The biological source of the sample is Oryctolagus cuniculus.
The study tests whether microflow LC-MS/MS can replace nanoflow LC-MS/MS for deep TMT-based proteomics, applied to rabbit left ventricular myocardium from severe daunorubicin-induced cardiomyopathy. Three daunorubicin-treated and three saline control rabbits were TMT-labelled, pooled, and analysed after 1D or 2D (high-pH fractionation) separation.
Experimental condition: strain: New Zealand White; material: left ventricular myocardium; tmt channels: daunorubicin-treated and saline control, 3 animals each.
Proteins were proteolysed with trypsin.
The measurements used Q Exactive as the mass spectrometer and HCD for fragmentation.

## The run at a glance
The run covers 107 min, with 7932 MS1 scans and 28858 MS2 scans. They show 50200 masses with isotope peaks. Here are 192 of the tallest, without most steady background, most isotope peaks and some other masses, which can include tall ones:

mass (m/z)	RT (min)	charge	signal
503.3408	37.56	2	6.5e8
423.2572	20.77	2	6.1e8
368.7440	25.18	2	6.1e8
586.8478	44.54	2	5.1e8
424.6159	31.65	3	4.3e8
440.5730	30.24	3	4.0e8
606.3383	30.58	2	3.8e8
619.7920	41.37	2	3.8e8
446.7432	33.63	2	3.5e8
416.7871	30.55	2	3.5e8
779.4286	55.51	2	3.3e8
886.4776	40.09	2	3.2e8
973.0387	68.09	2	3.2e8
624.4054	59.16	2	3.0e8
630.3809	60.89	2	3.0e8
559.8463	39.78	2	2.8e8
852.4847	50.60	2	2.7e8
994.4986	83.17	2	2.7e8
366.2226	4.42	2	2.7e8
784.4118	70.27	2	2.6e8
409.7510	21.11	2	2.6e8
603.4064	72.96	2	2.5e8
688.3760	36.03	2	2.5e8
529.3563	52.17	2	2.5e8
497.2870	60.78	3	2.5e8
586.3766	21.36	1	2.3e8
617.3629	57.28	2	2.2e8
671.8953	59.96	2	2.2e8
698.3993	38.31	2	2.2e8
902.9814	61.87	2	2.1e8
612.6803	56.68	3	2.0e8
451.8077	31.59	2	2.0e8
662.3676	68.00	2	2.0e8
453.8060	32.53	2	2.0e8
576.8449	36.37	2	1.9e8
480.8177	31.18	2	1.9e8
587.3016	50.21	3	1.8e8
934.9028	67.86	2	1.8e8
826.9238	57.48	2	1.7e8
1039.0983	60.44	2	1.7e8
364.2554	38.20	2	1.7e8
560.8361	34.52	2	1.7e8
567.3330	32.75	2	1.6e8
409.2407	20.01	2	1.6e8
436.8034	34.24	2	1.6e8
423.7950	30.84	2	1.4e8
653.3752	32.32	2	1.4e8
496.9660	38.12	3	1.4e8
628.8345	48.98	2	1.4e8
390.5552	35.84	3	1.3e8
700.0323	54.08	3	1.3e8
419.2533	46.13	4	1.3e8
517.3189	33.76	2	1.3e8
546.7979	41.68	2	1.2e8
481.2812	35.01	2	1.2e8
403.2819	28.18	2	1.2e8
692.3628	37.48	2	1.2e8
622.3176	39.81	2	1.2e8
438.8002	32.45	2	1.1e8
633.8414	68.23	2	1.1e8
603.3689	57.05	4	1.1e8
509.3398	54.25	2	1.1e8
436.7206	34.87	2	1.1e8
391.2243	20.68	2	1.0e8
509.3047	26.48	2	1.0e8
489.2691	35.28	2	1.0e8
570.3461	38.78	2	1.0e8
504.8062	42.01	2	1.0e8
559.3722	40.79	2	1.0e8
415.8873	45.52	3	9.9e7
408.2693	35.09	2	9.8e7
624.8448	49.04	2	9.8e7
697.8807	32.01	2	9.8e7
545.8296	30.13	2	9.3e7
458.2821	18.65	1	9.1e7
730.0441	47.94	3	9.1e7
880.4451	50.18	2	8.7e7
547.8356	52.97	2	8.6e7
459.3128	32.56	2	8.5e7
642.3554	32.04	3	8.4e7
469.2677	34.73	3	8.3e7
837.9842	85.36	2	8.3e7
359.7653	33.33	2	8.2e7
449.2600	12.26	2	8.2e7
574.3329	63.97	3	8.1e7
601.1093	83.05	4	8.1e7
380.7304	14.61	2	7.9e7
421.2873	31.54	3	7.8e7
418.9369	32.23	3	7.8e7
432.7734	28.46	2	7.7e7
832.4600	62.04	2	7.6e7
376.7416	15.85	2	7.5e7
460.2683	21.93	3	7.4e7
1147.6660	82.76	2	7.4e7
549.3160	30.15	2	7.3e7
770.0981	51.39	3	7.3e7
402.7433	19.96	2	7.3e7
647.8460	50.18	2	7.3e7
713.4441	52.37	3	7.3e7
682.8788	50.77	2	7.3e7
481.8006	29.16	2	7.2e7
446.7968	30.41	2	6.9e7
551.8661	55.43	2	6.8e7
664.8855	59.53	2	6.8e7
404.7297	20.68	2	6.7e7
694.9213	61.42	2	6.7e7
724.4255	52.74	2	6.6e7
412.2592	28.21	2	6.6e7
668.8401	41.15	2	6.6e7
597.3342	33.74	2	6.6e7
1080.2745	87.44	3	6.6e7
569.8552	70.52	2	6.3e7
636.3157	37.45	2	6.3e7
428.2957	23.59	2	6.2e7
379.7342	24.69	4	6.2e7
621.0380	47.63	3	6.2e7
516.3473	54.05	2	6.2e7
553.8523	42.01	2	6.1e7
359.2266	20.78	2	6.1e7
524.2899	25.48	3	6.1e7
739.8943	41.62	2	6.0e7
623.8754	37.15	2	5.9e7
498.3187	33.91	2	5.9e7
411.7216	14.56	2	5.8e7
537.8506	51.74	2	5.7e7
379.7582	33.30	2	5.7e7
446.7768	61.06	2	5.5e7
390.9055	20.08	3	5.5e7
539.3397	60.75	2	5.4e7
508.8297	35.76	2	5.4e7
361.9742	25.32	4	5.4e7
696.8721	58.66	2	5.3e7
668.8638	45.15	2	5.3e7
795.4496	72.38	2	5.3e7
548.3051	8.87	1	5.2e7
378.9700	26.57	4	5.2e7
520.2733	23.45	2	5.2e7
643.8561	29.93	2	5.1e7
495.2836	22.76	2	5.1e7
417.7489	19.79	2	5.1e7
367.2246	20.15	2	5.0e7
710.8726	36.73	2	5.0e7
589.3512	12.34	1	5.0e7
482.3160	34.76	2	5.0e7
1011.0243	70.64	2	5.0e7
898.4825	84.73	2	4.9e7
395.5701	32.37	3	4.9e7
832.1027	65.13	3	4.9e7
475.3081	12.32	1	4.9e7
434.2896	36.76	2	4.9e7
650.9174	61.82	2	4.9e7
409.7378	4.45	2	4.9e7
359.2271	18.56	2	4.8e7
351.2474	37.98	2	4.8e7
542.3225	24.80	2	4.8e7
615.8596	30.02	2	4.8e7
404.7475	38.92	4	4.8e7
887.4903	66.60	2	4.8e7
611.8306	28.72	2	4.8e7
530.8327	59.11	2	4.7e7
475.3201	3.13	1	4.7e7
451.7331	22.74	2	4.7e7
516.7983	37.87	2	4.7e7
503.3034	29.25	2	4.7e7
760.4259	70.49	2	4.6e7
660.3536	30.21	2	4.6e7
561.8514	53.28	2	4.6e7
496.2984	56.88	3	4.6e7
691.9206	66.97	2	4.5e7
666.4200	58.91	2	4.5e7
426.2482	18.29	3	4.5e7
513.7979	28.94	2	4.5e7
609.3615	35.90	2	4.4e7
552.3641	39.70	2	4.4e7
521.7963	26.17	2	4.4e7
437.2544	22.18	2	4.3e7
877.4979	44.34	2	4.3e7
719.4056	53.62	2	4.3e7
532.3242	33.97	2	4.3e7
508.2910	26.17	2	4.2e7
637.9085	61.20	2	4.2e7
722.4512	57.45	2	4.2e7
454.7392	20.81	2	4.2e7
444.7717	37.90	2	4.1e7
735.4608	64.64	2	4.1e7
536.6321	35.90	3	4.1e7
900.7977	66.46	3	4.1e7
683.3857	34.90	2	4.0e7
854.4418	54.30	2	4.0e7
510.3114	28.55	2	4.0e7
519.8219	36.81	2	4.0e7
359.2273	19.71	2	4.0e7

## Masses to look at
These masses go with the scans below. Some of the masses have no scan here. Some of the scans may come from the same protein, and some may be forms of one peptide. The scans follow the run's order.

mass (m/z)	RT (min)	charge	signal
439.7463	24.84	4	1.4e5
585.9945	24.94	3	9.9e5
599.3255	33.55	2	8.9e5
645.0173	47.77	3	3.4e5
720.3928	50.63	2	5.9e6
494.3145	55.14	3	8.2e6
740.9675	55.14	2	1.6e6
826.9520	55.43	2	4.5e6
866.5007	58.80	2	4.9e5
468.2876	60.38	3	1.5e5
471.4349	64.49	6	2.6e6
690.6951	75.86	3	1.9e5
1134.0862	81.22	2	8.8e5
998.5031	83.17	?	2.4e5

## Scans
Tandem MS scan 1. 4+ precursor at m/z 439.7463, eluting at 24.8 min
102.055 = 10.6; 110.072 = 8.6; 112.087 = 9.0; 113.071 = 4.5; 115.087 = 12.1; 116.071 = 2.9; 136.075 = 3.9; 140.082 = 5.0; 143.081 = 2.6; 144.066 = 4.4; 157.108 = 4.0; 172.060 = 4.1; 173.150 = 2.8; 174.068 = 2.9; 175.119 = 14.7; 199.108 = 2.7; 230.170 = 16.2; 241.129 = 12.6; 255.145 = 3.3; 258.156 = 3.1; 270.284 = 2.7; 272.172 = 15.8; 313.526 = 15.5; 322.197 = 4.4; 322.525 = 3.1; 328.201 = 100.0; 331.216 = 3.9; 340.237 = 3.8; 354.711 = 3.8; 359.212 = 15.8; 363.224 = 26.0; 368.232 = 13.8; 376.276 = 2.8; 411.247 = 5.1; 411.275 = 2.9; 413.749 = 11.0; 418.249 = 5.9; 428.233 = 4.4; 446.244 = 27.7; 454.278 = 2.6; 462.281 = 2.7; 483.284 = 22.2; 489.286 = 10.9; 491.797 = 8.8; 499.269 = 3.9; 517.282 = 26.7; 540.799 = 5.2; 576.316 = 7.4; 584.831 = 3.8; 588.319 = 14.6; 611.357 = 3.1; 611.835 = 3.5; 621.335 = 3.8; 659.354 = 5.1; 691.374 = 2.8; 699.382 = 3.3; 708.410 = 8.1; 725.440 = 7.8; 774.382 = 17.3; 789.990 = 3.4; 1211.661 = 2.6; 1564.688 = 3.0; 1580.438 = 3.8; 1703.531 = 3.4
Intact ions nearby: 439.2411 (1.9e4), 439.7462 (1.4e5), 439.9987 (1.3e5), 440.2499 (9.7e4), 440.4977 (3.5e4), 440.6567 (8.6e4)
Peptide candidates:
1) (+229.16)-ESAAADTRPTVRPR (prob. 0.99)
Protein: NADH dehydrogenase [ubiquinone] iron-sulfur protein 3, mitochondrial (NDUFS3, G1SQU6)
Ion assignments:
imm E 102.055
imm R-17 112.087
int AA-28 115.087
int AA 143.081
y1-18 157.108
y1 175.119
int PT 199.108
intact tag 230.170
y2-17 255.145
int TR 258.156
y2 272.172
y8(3+) 328.201
a1 331.216
y6-17(2+) 354.711
b1 359.212
y6(2+) 363.224
y3-17 411.247
a2 418.249
b2-18 428.233
b2 446.244
int RPTV 454.278
y8-17(2+) 483.284
a3 489.286
y8(2+) 491.797
b3-18 499.269
b3 517.282
y9-17(2+) 540.799
y10-17(2+) 576.316
y10(2+) 584.831
b4 588.319
y5-17 611.357
y11-17(2+) 611.835
b5 659.354
y13(2+) 699.382
y6-17 708.410
y6 725.440
b6 774.382

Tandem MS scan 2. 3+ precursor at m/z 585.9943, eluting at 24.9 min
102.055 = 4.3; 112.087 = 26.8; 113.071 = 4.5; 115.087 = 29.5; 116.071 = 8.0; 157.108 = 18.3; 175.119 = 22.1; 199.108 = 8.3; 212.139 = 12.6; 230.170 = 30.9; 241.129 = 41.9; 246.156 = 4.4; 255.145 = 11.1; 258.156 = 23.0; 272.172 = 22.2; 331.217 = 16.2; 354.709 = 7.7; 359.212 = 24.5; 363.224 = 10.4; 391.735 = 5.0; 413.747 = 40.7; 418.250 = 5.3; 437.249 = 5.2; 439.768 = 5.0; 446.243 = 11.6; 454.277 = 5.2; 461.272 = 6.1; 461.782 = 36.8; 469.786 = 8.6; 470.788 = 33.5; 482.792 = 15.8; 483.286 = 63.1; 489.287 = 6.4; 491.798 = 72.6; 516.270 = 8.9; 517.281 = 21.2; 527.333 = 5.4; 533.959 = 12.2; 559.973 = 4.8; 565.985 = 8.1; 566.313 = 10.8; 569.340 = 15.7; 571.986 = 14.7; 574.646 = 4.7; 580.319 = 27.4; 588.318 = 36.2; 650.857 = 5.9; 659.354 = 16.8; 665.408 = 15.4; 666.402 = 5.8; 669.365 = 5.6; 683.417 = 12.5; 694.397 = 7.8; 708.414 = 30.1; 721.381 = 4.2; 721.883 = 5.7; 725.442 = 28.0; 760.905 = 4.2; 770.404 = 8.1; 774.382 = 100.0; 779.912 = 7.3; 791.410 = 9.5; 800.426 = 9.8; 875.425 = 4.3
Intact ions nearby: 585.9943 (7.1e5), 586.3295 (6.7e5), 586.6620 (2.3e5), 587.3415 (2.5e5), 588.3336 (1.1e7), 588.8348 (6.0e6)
Same neutral mass as scan 1, in a different charge state and at about the same time. Shared peaks include scan 1's b4, b5, b6, y1, y2, y6, y6(2+) and y8(2+).
Peptide candidates:
1) (+229.16)-ESAAADTRPTVRPR (prob. 0.99)
Protein: NADH dehydrogenase [ubiquinone] iron-sulfur protein 3, mitochondrial (NDUFS3, G1SQU6)
Ion assignments:
imm E 102.055
imm R-17 112.087
y1-18 157.108
y1 175.119
int PT 199.108
intact tag 230.170
y2-17 255.145
int TR 258.156
y2 272.172
a1 331.217
y6-17(2+) 354.709
b1 359.212
y6(2+) 363.224
a2 418.250
b2 446.243
int RPTV 454.277
y8-18(2+) 482.792
y8-17(2+) 483.286
a3 489.287
y8(2+) 491.798
b8(2+) 516.270
b3 517.281
p-17(3+) 580.319
b4 588.318
b5 659.354
y6-17 708.414
y6 725.442
b6 774.382
b7 875.425

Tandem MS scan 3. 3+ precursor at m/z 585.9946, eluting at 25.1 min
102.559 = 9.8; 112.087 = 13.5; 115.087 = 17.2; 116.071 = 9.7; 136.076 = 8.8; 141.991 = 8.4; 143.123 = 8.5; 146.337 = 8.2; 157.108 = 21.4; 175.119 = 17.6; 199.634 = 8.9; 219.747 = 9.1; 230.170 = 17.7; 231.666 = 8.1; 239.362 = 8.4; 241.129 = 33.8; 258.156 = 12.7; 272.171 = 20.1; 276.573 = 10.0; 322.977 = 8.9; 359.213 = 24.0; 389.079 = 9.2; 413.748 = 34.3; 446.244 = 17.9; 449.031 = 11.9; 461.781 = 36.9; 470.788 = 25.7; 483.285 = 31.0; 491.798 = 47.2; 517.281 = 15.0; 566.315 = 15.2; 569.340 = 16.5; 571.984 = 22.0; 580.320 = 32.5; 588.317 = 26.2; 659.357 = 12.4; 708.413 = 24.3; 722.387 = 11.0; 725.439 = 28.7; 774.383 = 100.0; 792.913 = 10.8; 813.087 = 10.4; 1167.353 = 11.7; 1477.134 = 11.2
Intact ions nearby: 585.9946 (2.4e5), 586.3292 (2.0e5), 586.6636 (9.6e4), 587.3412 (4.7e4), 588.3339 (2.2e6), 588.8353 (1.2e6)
The same precursor as scan 2 and at about the same time. Recurring here: scan 2's b3, b4, b5, b6, y1, y2, y6 and y8(2+).
Peptide candidates:
1) (+229.16)-ESAAADTRPTVRPR (prob. 0.99)
Protein: NADH dehydrogenase [ubiquinone] iron-sulfur protein 3, mitochondrial (NDUFS3, G1SQU6)
Ion assignments:
imm R-17 112.087
y1-18 157.108
y1 175.119
intact tag 230.170
int TR 258.156
y2 272.171
b1 359.213
b2 446.244
y8-17(2+) 483.285
y8(2+) 491.798
b3 517.281
p-17(3+) 580.320
b4 588.317
b5 659.357
y6-17 708.413
y6 725.439
b6 774.383

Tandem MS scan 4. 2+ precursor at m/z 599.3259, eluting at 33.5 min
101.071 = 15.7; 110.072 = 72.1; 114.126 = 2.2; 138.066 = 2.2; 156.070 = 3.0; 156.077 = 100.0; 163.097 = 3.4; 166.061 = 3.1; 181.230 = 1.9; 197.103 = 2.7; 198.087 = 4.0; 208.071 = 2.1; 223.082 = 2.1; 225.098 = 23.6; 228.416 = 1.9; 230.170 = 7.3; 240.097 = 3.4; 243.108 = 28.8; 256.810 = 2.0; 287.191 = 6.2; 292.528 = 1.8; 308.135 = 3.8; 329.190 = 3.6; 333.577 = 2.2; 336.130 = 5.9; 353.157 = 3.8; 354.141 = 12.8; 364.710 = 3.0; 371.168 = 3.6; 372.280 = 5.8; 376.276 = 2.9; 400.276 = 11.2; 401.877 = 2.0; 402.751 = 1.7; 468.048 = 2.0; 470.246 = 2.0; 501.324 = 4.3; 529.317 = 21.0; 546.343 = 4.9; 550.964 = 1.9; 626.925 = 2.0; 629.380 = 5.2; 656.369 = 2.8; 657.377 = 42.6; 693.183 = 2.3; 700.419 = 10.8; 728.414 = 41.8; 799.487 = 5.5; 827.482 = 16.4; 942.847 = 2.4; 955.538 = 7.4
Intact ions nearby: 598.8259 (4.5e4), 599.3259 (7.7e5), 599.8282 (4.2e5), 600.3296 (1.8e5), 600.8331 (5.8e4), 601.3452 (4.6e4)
Peptide candidates:
1) (+229.16)-GIEQAVQSH (prob. 0.99)
Protein: MICOS complex subunit MIC60 (IMMT, G1SYR9)
Ion assignments:
imm Q 101.071
imm H 110.072
y1-18 138.066
y1 156.077
y2-18 225.098
intact tag 230.170
y2 243.108
b1 287.191
y3-18 353.157
y3-17 354.141
y3 371.168
a2 372.280
b2 400.276
a3 501.324
b3 529.317
a4 629.380
b4 657.377
a5 700.419
b5 728.414
a6 799.487
b6 827.482
b7 955.538

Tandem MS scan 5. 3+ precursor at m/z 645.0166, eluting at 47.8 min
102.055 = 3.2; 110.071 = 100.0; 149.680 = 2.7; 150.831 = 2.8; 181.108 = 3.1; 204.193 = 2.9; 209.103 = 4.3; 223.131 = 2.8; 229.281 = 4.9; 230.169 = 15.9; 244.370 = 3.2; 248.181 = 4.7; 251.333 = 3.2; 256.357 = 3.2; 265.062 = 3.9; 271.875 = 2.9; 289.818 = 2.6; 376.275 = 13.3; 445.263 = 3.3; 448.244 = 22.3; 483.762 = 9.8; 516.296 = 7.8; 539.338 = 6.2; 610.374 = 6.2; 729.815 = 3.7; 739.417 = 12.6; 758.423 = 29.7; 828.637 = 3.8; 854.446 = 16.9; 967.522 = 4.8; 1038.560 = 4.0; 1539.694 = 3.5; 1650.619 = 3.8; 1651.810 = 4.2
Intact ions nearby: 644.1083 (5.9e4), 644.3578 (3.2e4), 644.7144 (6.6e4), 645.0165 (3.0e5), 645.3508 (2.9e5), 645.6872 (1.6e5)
Peptide candidates:
1) (+229.16)-TNAEIHAIN(+0.98)EAYK(+229.16) (prob. 0.90)
Protein: Annexin (ANXA6, G1SNT8)
Ion assignments:
imm E 102.055
imm H 110.071
int HA-28 181.108
int HA 209.103
intact tag 230.169
y1 376.275
b2 445.263
b6(2+) 448.244
b7(2+) 483.762
b3 516.296
y2 539.338
y3 610.374
y4 739.417
b5 758.423
y5 854.446
y6 967.522
y7 1038.560

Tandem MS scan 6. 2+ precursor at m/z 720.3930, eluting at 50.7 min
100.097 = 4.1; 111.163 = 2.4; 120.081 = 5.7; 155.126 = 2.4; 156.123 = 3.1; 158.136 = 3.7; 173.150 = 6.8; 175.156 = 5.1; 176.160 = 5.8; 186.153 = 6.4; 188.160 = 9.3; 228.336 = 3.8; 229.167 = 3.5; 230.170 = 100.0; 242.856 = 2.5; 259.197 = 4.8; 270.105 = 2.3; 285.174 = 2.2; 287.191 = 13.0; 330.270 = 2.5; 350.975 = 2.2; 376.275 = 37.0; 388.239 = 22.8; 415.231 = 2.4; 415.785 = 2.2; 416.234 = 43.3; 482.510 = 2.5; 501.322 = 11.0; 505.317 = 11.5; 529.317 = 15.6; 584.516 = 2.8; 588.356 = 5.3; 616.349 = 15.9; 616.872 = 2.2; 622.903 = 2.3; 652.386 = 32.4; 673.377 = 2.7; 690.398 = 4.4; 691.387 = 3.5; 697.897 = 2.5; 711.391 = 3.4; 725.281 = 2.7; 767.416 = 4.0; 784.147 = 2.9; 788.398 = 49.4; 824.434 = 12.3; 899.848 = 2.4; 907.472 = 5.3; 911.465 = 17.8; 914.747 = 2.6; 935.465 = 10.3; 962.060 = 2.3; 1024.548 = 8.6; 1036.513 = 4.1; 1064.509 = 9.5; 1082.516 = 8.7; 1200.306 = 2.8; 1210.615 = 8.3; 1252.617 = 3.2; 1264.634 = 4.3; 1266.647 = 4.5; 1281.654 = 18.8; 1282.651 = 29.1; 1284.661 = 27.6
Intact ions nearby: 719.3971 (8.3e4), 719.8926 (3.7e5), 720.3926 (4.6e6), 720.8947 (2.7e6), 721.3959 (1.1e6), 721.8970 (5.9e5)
Peptide candidates:
1) (+229.16)-GELSGDFEK(+229.16) (prob. 0.99)
Protein: Annexin (ANXA6, G1SNT8)
Ion assignments:
imm F 120.081
intact tag 230.170
a1 259.197
b1 287.191
y1 376.275
a2 388.239
b2 416.234
a3 501.322
y2 505.317
b3 529.317
a4 588.356
b4 616.349
y3 652.386
b5 673.377
p-18(2+) 711.391
y4 767.416
b6 788.398
y5 824.434
a7 907.472
y6 911.465
b7 935.465
y7 1024.548
a8 1036.513
b8 1064.509

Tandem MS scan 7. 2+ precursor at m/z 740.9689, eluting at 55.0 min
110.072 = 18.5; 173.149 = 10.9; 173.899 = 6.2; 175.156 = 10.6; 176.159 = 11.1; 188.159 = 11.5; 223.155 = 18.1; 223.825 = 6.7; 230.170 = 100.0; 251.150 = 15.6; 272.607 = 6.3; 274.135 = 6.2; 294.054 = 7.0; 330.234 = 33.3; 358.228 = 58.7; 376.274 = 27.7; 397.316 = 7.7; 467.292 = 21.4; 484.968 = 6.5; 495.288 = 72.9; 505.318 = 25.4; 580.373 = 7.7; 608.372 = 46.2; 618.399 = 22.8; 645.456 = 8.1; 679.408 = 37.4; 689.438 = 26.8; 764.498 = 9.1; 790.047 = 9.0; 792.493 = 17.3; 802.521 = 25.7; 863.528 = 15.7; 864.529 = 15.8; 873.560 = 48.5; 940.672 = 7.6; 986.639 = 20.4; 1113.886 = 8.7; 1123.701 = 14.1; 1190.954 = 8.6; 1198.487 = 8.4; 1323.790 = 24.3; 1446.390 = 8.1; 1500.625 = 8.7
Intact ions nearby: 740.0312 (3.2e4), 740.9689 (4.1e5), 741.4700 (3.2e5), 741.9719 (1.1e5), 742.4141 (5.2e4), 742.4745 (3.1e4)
Peptide candidates:
1) (+229.16)-QHIALALEK(+229.16) (prob. 0.99)
Protein: MICOS complex subunit MIC60 (IMMT, G1SYR9)
Ion assignments:
imm H 110.072
int HI-28 223.155
intact tag 230.170
int HI 251.150
a1 330.234
b1 358.228
y1 376.274
a2 467.292
b2 495.288
y2 505.318
a3 580.373
b3 608.372
y3 618.399
b4 679.408
y4 689.438
a5 764.498
b5 792.493
y5 802.521
b6 863.528
b6+i 864.529
y6 873.560
y7 986.639
y8 1123.701

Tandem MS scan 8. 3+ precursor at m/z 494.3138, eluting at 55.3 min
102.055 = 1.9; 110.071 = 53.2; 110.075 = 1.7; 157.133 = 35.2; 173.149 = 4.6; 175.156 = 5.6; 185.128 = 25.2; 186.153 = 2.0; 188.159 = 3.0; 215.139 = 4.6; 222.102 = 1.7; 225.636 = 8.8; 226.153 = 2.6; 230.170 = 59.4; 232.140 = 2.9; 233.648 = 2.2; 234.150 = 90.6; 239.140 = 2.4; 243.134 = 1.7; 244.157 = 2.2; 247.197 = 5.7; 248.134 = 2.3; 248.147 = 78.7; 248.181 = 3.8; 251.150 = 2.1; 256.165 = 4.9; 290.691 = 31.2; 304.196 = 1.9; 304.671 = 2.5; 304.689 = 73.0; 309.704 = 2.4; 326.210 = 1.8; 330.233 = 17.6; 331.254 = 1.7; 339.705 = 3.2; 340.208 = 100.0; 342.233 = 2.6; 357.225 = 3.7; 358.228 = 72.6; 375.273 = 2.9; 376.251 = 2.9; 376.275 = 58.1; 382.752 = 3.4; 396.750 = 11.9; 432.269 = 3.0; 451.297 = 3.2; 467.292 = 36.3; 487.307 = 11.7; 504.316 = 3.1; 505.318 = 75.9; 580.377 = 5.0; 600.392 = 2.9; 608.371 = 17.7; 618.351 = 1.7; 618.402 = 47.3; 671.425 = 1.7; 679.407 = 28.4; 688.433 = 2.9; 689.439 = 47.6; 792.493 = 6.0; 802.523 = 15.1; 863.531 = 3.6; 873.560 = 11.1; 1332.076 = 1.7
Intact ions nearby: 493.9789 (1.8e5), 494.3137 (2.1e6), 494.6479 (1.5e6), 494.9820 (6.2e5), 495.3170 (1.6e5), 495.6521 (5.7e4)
Same neutral mass as scan 7, in a different charge state and at about the same time. Recurring here: scan 7's b5, b6, y1, y2, y3, y4, y5 and y6.
Peptide candidates:
1) (+229.16)-QHIALALEK(+229.16) (prob. 0.99)
Protein: MICOS complex subunit MIC60 (IMMT, G1SYR9)
Ion assignments:
imm E 102.055
imm H 110.071
int IA-28 157.133
int IA 185.128
int LE-28 215.139
intact tag 230.170
b2-18(2+) 239.140
int LE 243.134
y2-18(2+) 244.157
b2(2+) 248.147
int HI 251.150
int ALA 256.165
b3(2+) 304.689
y3(2+) 309.704
a1 330.233
b4(2+) 340.208
b1 358.228
y1 376.275
b5(2+) 396.750
b6(2+) 432.269
a2 467.292
y2-18 487.307
y2 505.318
a3 580.377
y3-18 600.392
b3 608.371
y3 618.402
y4-18 671.425
b4 679.407
y4 689.439
b5 792.493
y5 802.523
b6 863.531
y6 873.560

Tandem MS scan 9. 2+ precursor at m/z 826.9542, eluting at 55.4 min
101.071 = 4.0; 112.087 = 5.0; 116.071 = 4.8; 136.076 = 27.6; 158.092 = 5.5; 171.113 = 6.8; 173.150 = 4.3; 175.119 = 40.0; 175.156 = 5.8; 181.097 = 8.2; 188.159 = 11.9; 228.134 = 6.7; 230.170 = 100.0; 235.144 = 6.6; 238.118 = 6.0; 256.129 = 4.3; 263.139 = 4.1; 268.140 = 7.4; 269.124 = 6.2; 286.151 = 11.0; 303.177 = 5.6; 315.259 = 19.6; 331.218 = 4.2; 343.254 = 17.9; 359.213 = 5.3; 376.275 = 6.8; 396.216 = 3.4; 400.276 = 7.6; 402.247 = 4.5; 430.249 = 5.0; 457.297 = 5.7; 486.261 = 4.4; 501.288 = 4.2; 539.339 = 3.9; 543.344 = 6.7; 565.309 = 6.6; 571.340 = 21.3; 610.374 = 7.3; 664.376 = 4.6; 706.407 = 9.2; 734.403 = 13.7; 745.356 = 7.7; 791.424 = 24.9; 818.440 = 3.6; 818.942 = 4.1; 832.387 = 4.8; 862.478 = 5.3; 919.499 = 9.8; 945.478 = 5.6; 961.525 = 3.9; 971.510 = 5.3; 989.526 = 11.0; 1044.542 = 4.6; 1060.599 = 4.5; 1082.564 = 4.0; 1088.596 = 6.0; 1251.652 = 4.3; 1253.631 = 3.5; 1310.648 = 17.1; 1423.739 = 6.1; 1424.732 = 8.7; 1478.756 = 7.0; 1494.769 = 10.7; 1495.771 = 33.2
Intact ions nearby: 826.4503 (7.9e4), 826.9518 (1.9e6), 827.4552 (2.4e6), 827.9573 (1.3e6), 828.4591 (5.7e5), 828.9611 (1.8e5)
Peptide candidates:
1) (+229.16)-LGGNYGPTVYVQR (prob. 0.99)
Protein: Branched-chain-amino-acid aminotransferase, mitochondrial (BCAT2, G1U0T4)
Ion assignments:
imm Q 101.071
imm R-17 112.087
imm Y 136.076
y1-17 158.092
y1 175.119
int VQ 228.134
intact tag 230.170
int VY-28 235.144
int GPT-18 238.118
int GPT 256.129
int VY 263.139
y2-17 286.151
y2 303.177
a1 315.259
b1 343.254
b2 400.276
y3 402.247
b3 457.297
a4 543.344
y4 565.309
b4 571.340
y5 664.376
a5 706.407
b5 734.403
b6 791.424
p-17(2+) 818.440
p-17(2+)+i 818.942
y7 862.478
y8 919.499
a8 961.525
b8-18 971.510
b8 989.526
a9 1060.599
y9 1082.564
b9 1088.596
b10 1251.652
y11 1253.631
y12 1310.648

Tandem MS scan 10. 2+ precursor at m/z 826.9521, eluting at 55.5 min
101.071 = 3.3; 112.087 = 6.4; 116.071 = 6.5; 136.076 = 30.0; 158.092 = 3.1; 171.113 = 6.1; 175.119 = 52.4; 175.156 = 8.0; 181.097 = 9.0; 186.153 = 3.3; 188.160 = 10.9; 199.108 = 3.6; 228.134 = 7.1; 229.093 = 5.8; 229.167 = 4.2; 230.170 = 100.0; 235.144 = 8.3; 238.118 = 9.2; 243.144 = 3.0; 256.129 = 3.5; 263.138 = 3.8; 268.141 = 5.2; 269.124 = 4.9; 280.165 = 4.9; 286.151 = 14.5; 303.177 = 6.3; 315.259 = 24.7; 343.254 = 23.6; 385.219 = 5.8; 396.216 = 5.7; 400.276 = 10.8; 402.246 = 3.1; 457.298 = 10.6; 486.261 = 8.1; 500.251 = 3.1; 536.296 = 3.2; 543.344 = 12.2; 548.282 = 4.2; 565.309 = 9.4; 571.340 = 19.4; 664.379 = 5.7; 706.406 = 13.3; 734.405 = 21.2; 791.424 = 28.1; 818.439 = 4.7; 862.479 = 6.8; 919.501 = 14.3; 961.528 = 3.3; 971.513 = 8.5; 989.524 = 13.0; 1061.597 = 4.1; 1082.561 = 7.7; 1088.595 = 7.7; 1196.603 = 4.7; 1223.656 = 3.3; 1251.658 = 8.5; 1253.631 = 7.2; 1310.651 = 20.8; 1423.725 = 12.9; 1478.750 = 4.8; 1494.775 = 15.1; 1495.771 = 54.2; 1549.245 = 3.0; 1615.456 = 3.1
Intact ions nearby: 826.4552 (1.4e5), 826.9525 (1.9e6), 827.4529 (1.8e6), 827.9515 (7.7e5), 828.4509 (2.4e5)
Same precursor as scan 9 and at about the same time. Recurring here: that scan's y3, y4, y5, y7, y8, y9, y11 and y12.
Peptide candidates:
1) (+229.16)-LGGNYGPTVYVQR (prob. 0.99)
Protein: Branched-chain-amino-acid aminotransferase, mitochondrial (BCAT2, G1U0T4)
Ion assignments:
imm Q 101.071
imm R-17 112.087
imm Y 136.076
y1-17 158.092
int PT-28 171.113
y1 175.119
int PT-18 181.097
int PT 199.108
int VQ 228.134
int GGN 229.093
intact tag 230.170
int VY-28 235.144
int GPT-18 238.118
int GPT 256.129
int VY 263.138
y2-17 286.151
y2 303.177
a1 315.259
b1 343.254
y3-17 385.219
b2 400.276
y3 402.246
b3 457.298
a4 543.344
y4-17 548.282
y4 565.309
b4 571.340
y5 664.379
a5 706.406
b5 734.405
b6 791.424
p-17(2+) 818.439
y7 862.479
y8 919.501
a8 961.528
b8-18 971.513
b8 989.524
y9 1082.561
b9 1088.595
y10 1196.603
a10 1223.656
b10 1251.658
y11 1253.631
y12 1310.651

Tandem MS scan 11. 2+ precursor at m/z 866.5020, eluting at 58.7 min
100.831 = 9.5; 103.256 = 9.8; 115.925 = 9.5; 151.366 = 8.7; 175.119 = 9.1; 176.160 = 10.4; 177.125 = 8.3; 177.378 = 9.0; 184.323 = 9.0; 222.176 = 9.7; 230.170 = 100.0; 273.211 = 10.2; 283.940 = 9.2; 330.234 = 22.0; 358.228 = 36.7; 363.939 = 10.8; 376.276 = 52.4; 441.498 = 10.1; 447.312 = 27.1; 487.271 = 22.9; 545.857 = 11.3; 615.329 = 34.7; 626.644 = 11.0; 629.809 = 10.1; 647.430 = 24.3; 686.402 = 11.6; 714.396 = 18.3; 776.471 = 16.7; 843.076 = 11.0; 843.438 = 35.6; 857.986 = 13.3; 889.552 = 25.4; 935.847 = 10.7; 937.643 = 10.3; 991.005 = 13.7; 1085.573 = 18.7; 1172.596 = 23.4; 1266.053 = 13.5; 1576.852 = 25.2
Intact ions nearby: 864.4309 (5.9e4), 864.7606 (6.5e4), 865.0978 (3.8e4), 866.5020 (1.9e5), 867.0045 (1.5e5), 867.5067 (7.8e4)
Peptide candidates:
1) (+229.16)-QEQVEIESLAK(+229.16) (prob. 0.99)
Protein: MICOS complex subunit MIC60 (IMMT, G1SYR9)
Ion assignments:
intact tag 230.170
a1 330.234
b1 358.228
y1 376.276
y2 447.312
b2 487.271
b3 615.329
y4 647.430
a4 686.402
b4 714.396
y5 776.471
b5 843.438
p-17(2+) 857.986
y6 889.552
b7 1085.573
b8 1172.596

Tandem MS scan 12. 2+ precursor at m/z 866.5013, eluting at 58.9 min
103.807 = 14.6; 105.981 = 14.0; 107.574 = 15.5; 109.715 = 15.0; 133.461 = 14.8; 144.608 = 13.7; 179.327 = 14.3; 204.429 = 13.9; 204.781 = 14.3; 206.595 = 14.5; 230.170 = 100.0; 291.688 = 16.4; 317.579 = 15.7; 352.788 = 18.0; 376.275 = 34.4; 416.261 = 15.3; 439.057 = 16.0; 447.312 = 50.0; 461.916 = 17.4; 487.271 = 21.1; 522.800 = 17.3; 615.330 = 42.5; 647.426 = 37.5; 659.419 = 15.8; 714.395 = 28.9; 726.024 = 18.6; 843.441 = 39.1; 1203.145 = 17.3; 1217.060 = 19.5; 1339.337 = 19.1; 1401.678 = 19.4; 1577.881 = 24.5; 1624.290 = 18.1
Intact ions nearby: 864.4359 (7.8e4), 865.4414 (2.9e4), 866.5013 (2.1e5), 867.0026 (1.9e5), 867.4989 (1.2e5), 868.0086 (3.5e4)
Same precursor as scan 11 and at about the same time. Shared peaks include scan 11's b2, b3, b4, b5, y1, y2 and y4.
Peptide candidates:
1) (+229.16)-QEQVEIESLAK(+229.16) (prob. 0.99)
Protein: MICOS complex subunit MIC60 (IMMT, G1SYR9)
Ion assignments:
intact tag 230.170
y1 376.275
y2 447.312
b2 487.271
b3 615.330
y4 647.426
b4 714.395
b5 843.441

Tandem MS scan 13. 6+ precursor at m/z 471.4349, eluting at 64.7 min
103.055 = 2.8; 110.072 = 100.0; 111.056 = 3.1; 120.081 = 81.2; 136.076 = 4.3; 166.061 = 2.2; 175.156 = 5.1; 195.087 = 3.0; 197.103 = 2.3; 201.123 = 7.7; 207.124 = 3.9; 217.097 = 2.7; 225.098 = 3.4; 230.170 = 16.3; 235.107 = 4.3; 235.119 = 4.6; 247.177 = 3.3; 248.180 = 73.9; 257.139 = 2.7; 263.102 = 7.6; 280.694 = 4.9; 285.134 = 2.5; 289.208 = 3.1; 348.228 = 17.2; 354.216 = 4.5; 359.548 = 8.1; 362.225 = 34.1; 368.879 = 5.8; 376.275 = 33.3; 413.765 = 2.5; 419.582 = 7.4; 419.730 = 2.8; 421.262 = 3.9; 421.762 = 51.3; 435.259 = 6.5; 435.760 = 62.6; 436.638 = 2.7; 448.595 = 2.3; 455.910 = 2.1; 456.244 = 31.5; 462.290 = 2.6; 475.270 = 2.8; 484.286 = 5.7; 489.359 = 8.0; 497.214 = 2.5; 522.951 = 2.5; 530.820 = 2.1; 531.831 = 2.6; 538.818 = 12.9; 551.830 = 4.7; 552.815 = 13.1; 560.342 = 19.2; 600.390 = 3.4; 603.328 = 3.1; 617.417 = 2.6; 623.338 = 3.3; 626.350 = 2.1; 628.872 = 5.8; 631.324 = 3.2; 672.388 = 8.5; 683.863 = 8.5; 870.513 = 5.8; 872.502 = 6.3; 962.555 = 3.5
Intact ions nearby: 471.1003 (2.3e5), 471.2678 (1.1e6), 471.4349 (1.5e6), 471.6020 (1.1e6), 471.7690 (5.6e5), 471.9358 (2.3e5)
Peptide candidates:
1) (+229.16)-QNSSK(+229.16)VEC(+45.99)GALRAEVEQLK(+229.16) picked at isotope +1 (prob. 0.35)
Ion assignments:
intact tag 230.170
y1 376.275
y2 489.359
b6(2+) 551.830
y3-17 600.390
y3 617.417

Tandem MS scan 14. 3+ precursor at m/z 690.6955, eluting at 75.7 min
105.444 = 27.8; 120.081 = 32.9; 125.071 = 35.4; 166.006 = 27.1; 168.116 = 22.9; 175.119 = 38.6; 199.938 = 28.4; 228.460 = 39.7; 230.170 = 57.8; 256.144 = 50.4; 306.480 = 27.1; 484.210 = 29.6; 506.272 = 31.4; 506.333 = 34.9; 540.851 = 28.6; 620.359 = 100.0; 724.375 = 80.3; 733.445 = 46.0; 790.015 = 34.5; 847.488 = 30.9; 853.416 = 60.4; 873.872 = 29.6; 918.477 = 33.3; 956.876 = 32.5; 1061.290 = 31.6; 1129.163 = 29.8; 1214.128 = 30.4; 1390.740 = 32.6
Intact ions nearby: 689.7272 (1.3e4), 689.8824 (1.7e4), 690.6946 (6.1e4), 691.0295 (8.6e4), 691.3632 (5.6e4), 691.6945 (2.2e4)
Peptide candidates:
1) K(+229.16)FDLNSPWEAFPAYR (prob. 0.85)
2) (+229.16)-KFDLNSPWEAFPAYR (prob. 0.10)
Protein: NADH dehydrogenase [ubiquinone] iron-sulfur protein 3, mitochondrial (NDUFS3, G1SQU6)
Ion assignments for the leading candidate:
imm F 120.081
y1 175.119
intact tag 230.170
y4 506.272
b3 620.359
y6 724.375
b4 733.445
b5 847.488
y7 853.416

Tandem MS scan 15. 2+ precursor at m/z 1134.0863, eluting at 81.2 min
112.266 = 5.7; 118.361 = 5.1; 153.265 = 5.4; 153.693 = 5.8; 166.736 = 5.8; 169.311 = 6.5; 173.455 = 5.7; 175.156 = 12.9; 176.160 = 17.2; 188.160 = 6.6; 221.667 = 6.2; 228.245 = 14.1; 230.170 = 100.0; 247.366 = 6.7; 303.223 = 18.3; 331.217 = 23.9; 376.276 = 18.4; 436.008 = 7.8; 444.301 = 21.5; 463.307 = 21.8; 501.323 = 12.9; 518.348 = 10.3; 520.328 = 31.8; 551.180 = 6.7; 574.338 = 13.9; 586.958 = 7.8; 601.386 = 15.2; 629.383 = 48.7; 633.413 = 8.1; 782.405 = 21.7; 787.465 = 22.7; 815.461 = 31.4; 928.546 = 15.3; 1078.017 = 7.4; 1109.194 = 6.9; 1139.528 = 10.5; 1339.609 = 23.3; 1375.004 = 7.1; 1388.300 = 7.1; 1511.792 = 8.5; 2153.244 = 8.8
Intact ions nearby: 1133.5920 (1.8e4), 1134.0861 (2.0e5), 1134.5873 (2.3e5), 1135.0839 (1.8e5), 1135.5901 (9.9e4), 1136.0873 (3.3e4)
Peptide candidates:
1) (+229.16)-TLGQWIAENQDC(+45.99)LGSK(+229.16) (prob. 0.99)
Protein: Mannose-6-phosphate isomerase (MPI, A0A5F9CH59)
Ion assignments:
intact tag 230.170
a1 303.223
b1 331.217
y1 376.276
b2 444.301
y2 463.307
b3 501.323
y3 520.328
a4 601.386
b4 629.383
y4 633.413
y5 782.405
a5 787.465
b5 815.461
b6 928.546
y8 1139.528
y10 1339.609

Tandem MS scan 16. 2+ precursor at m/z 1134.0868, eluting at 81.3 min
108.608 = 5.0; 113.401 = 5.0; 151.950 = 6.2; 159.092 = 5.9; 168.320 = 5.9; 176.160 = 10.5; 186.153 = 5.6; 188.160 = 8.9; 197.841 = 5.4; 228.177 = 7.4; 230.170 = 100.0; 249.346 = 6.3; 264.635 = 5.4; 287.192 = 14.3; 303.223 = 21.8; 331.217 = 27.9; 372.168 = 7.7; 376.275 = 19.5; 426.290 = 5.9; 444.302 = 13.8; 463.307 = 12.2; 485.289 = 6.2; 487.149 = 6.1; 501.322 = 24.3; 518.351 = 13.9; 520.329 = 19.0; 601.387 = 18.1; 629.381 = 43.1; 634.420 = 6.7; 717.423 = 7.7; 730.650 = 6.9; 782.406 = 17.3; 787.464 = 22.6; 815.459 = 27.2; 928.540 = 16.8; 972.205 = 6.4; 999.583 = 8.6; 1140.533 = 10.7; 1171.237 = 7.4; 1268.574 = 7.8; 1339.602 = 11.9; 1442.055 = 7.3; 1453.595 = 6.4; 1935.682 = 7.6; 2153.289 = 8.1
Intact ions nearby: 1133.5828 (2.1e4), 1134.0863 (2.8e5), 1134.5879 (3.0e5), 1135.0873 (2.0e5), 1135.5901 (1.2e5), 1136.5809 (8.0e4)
The same precursor as scan 15 and at about the same time. Shared peaks include scan 15's b3, b4, b5, b6, y1, y2, y3 and y5.
Peptide candidates:
1) (+229.16)-TLGQWIAENQDC(+45.99)LGSK(+229.16) (prob. 0.99)
Protein: Mannose-6-phosphate isomerase (MPI, A0A5F9CH59)
Ion assignments:
imm W 159.092
intact tag 230.170
a1 303.223
b1 331.217
int GQW 372.168
y1 376.275
b2-18 426.290
b2 444.302
y2 463.307
b3 501.322
y3 520.329
a4 601.387
b4 629.381
y5 782.406
a5 787.464
b5 815.459
b6 928.540
b7 999.583
y9 1268.574

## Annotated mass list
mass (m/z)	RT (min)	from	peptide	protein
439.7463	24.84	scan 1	(+229.16)-ESAAADTRPTVRPR	NDUFS3
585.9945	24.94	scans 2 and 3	(+229.16)-ESAAADTRPTVRPR	NDUFS3
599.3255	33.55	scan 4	(+229.16)-GIEQAVQSH	IMMT
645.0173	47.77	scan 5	(+229.16)-TNAEIHAIN(+0.98)EAYK(+229.16)	ANXA6
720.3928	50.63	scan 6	(+229.16)-GELSGDFEK(+229.16)	ANXA6
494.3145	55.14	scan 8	(+229.16)-QHIALALEK(+229.16)	IMMT
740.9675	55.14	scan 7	(+229.16)-QHIALALEK(+229.16)	IMMT
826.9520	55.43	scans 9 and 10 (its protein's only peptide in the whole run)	(+229.16)-LGGNYGPTVYVQR	BCAT2 (rests on one peptide)
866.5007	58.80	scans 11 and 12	(+229.16)-QEQVEIESLAK(+229.16)	IMMT
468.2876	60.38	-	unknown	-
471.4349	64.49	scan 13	(+229.16)-QNSSK(+229.16)VEC(+45.99)GALRAEVEQLK(+229.16) picked at isotope +1 (only a guess)	-
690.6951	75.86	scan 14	K(+229.16)FDLNSPWEAFPAYR (site uncertain)	NDUFS3
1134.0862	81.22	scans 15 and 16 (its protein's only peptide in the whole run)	(+229.16)-TLGQWIAENQDC(+45.99)LGSK(+229.16)	MPI (rests on one peptide)
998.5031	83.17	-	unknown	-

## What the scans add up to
- Scans 1, 2, 3 and 14: 2 peptides of NADH dehydrogenase [ubiquinone] iron-sulfur protein 3, mitochondrial (NDUFS3, G1SQU6). These scans cover residues 36-49 and 231-245 of its 263 residues.
- Scans 4, 7, 8, 11 and 12: 3 peptides of MICOS complex subunit MIC60 (IMMT, G1SYR9). These scans cover residues 212-222, 428-436 and 548-556 of its 758 residues.
- Scans 5 and 6: 2 peptides of Annexin (ANXA6, G1SNT8). These scans cover residues 345-353 and 579-591 of its 786 residues.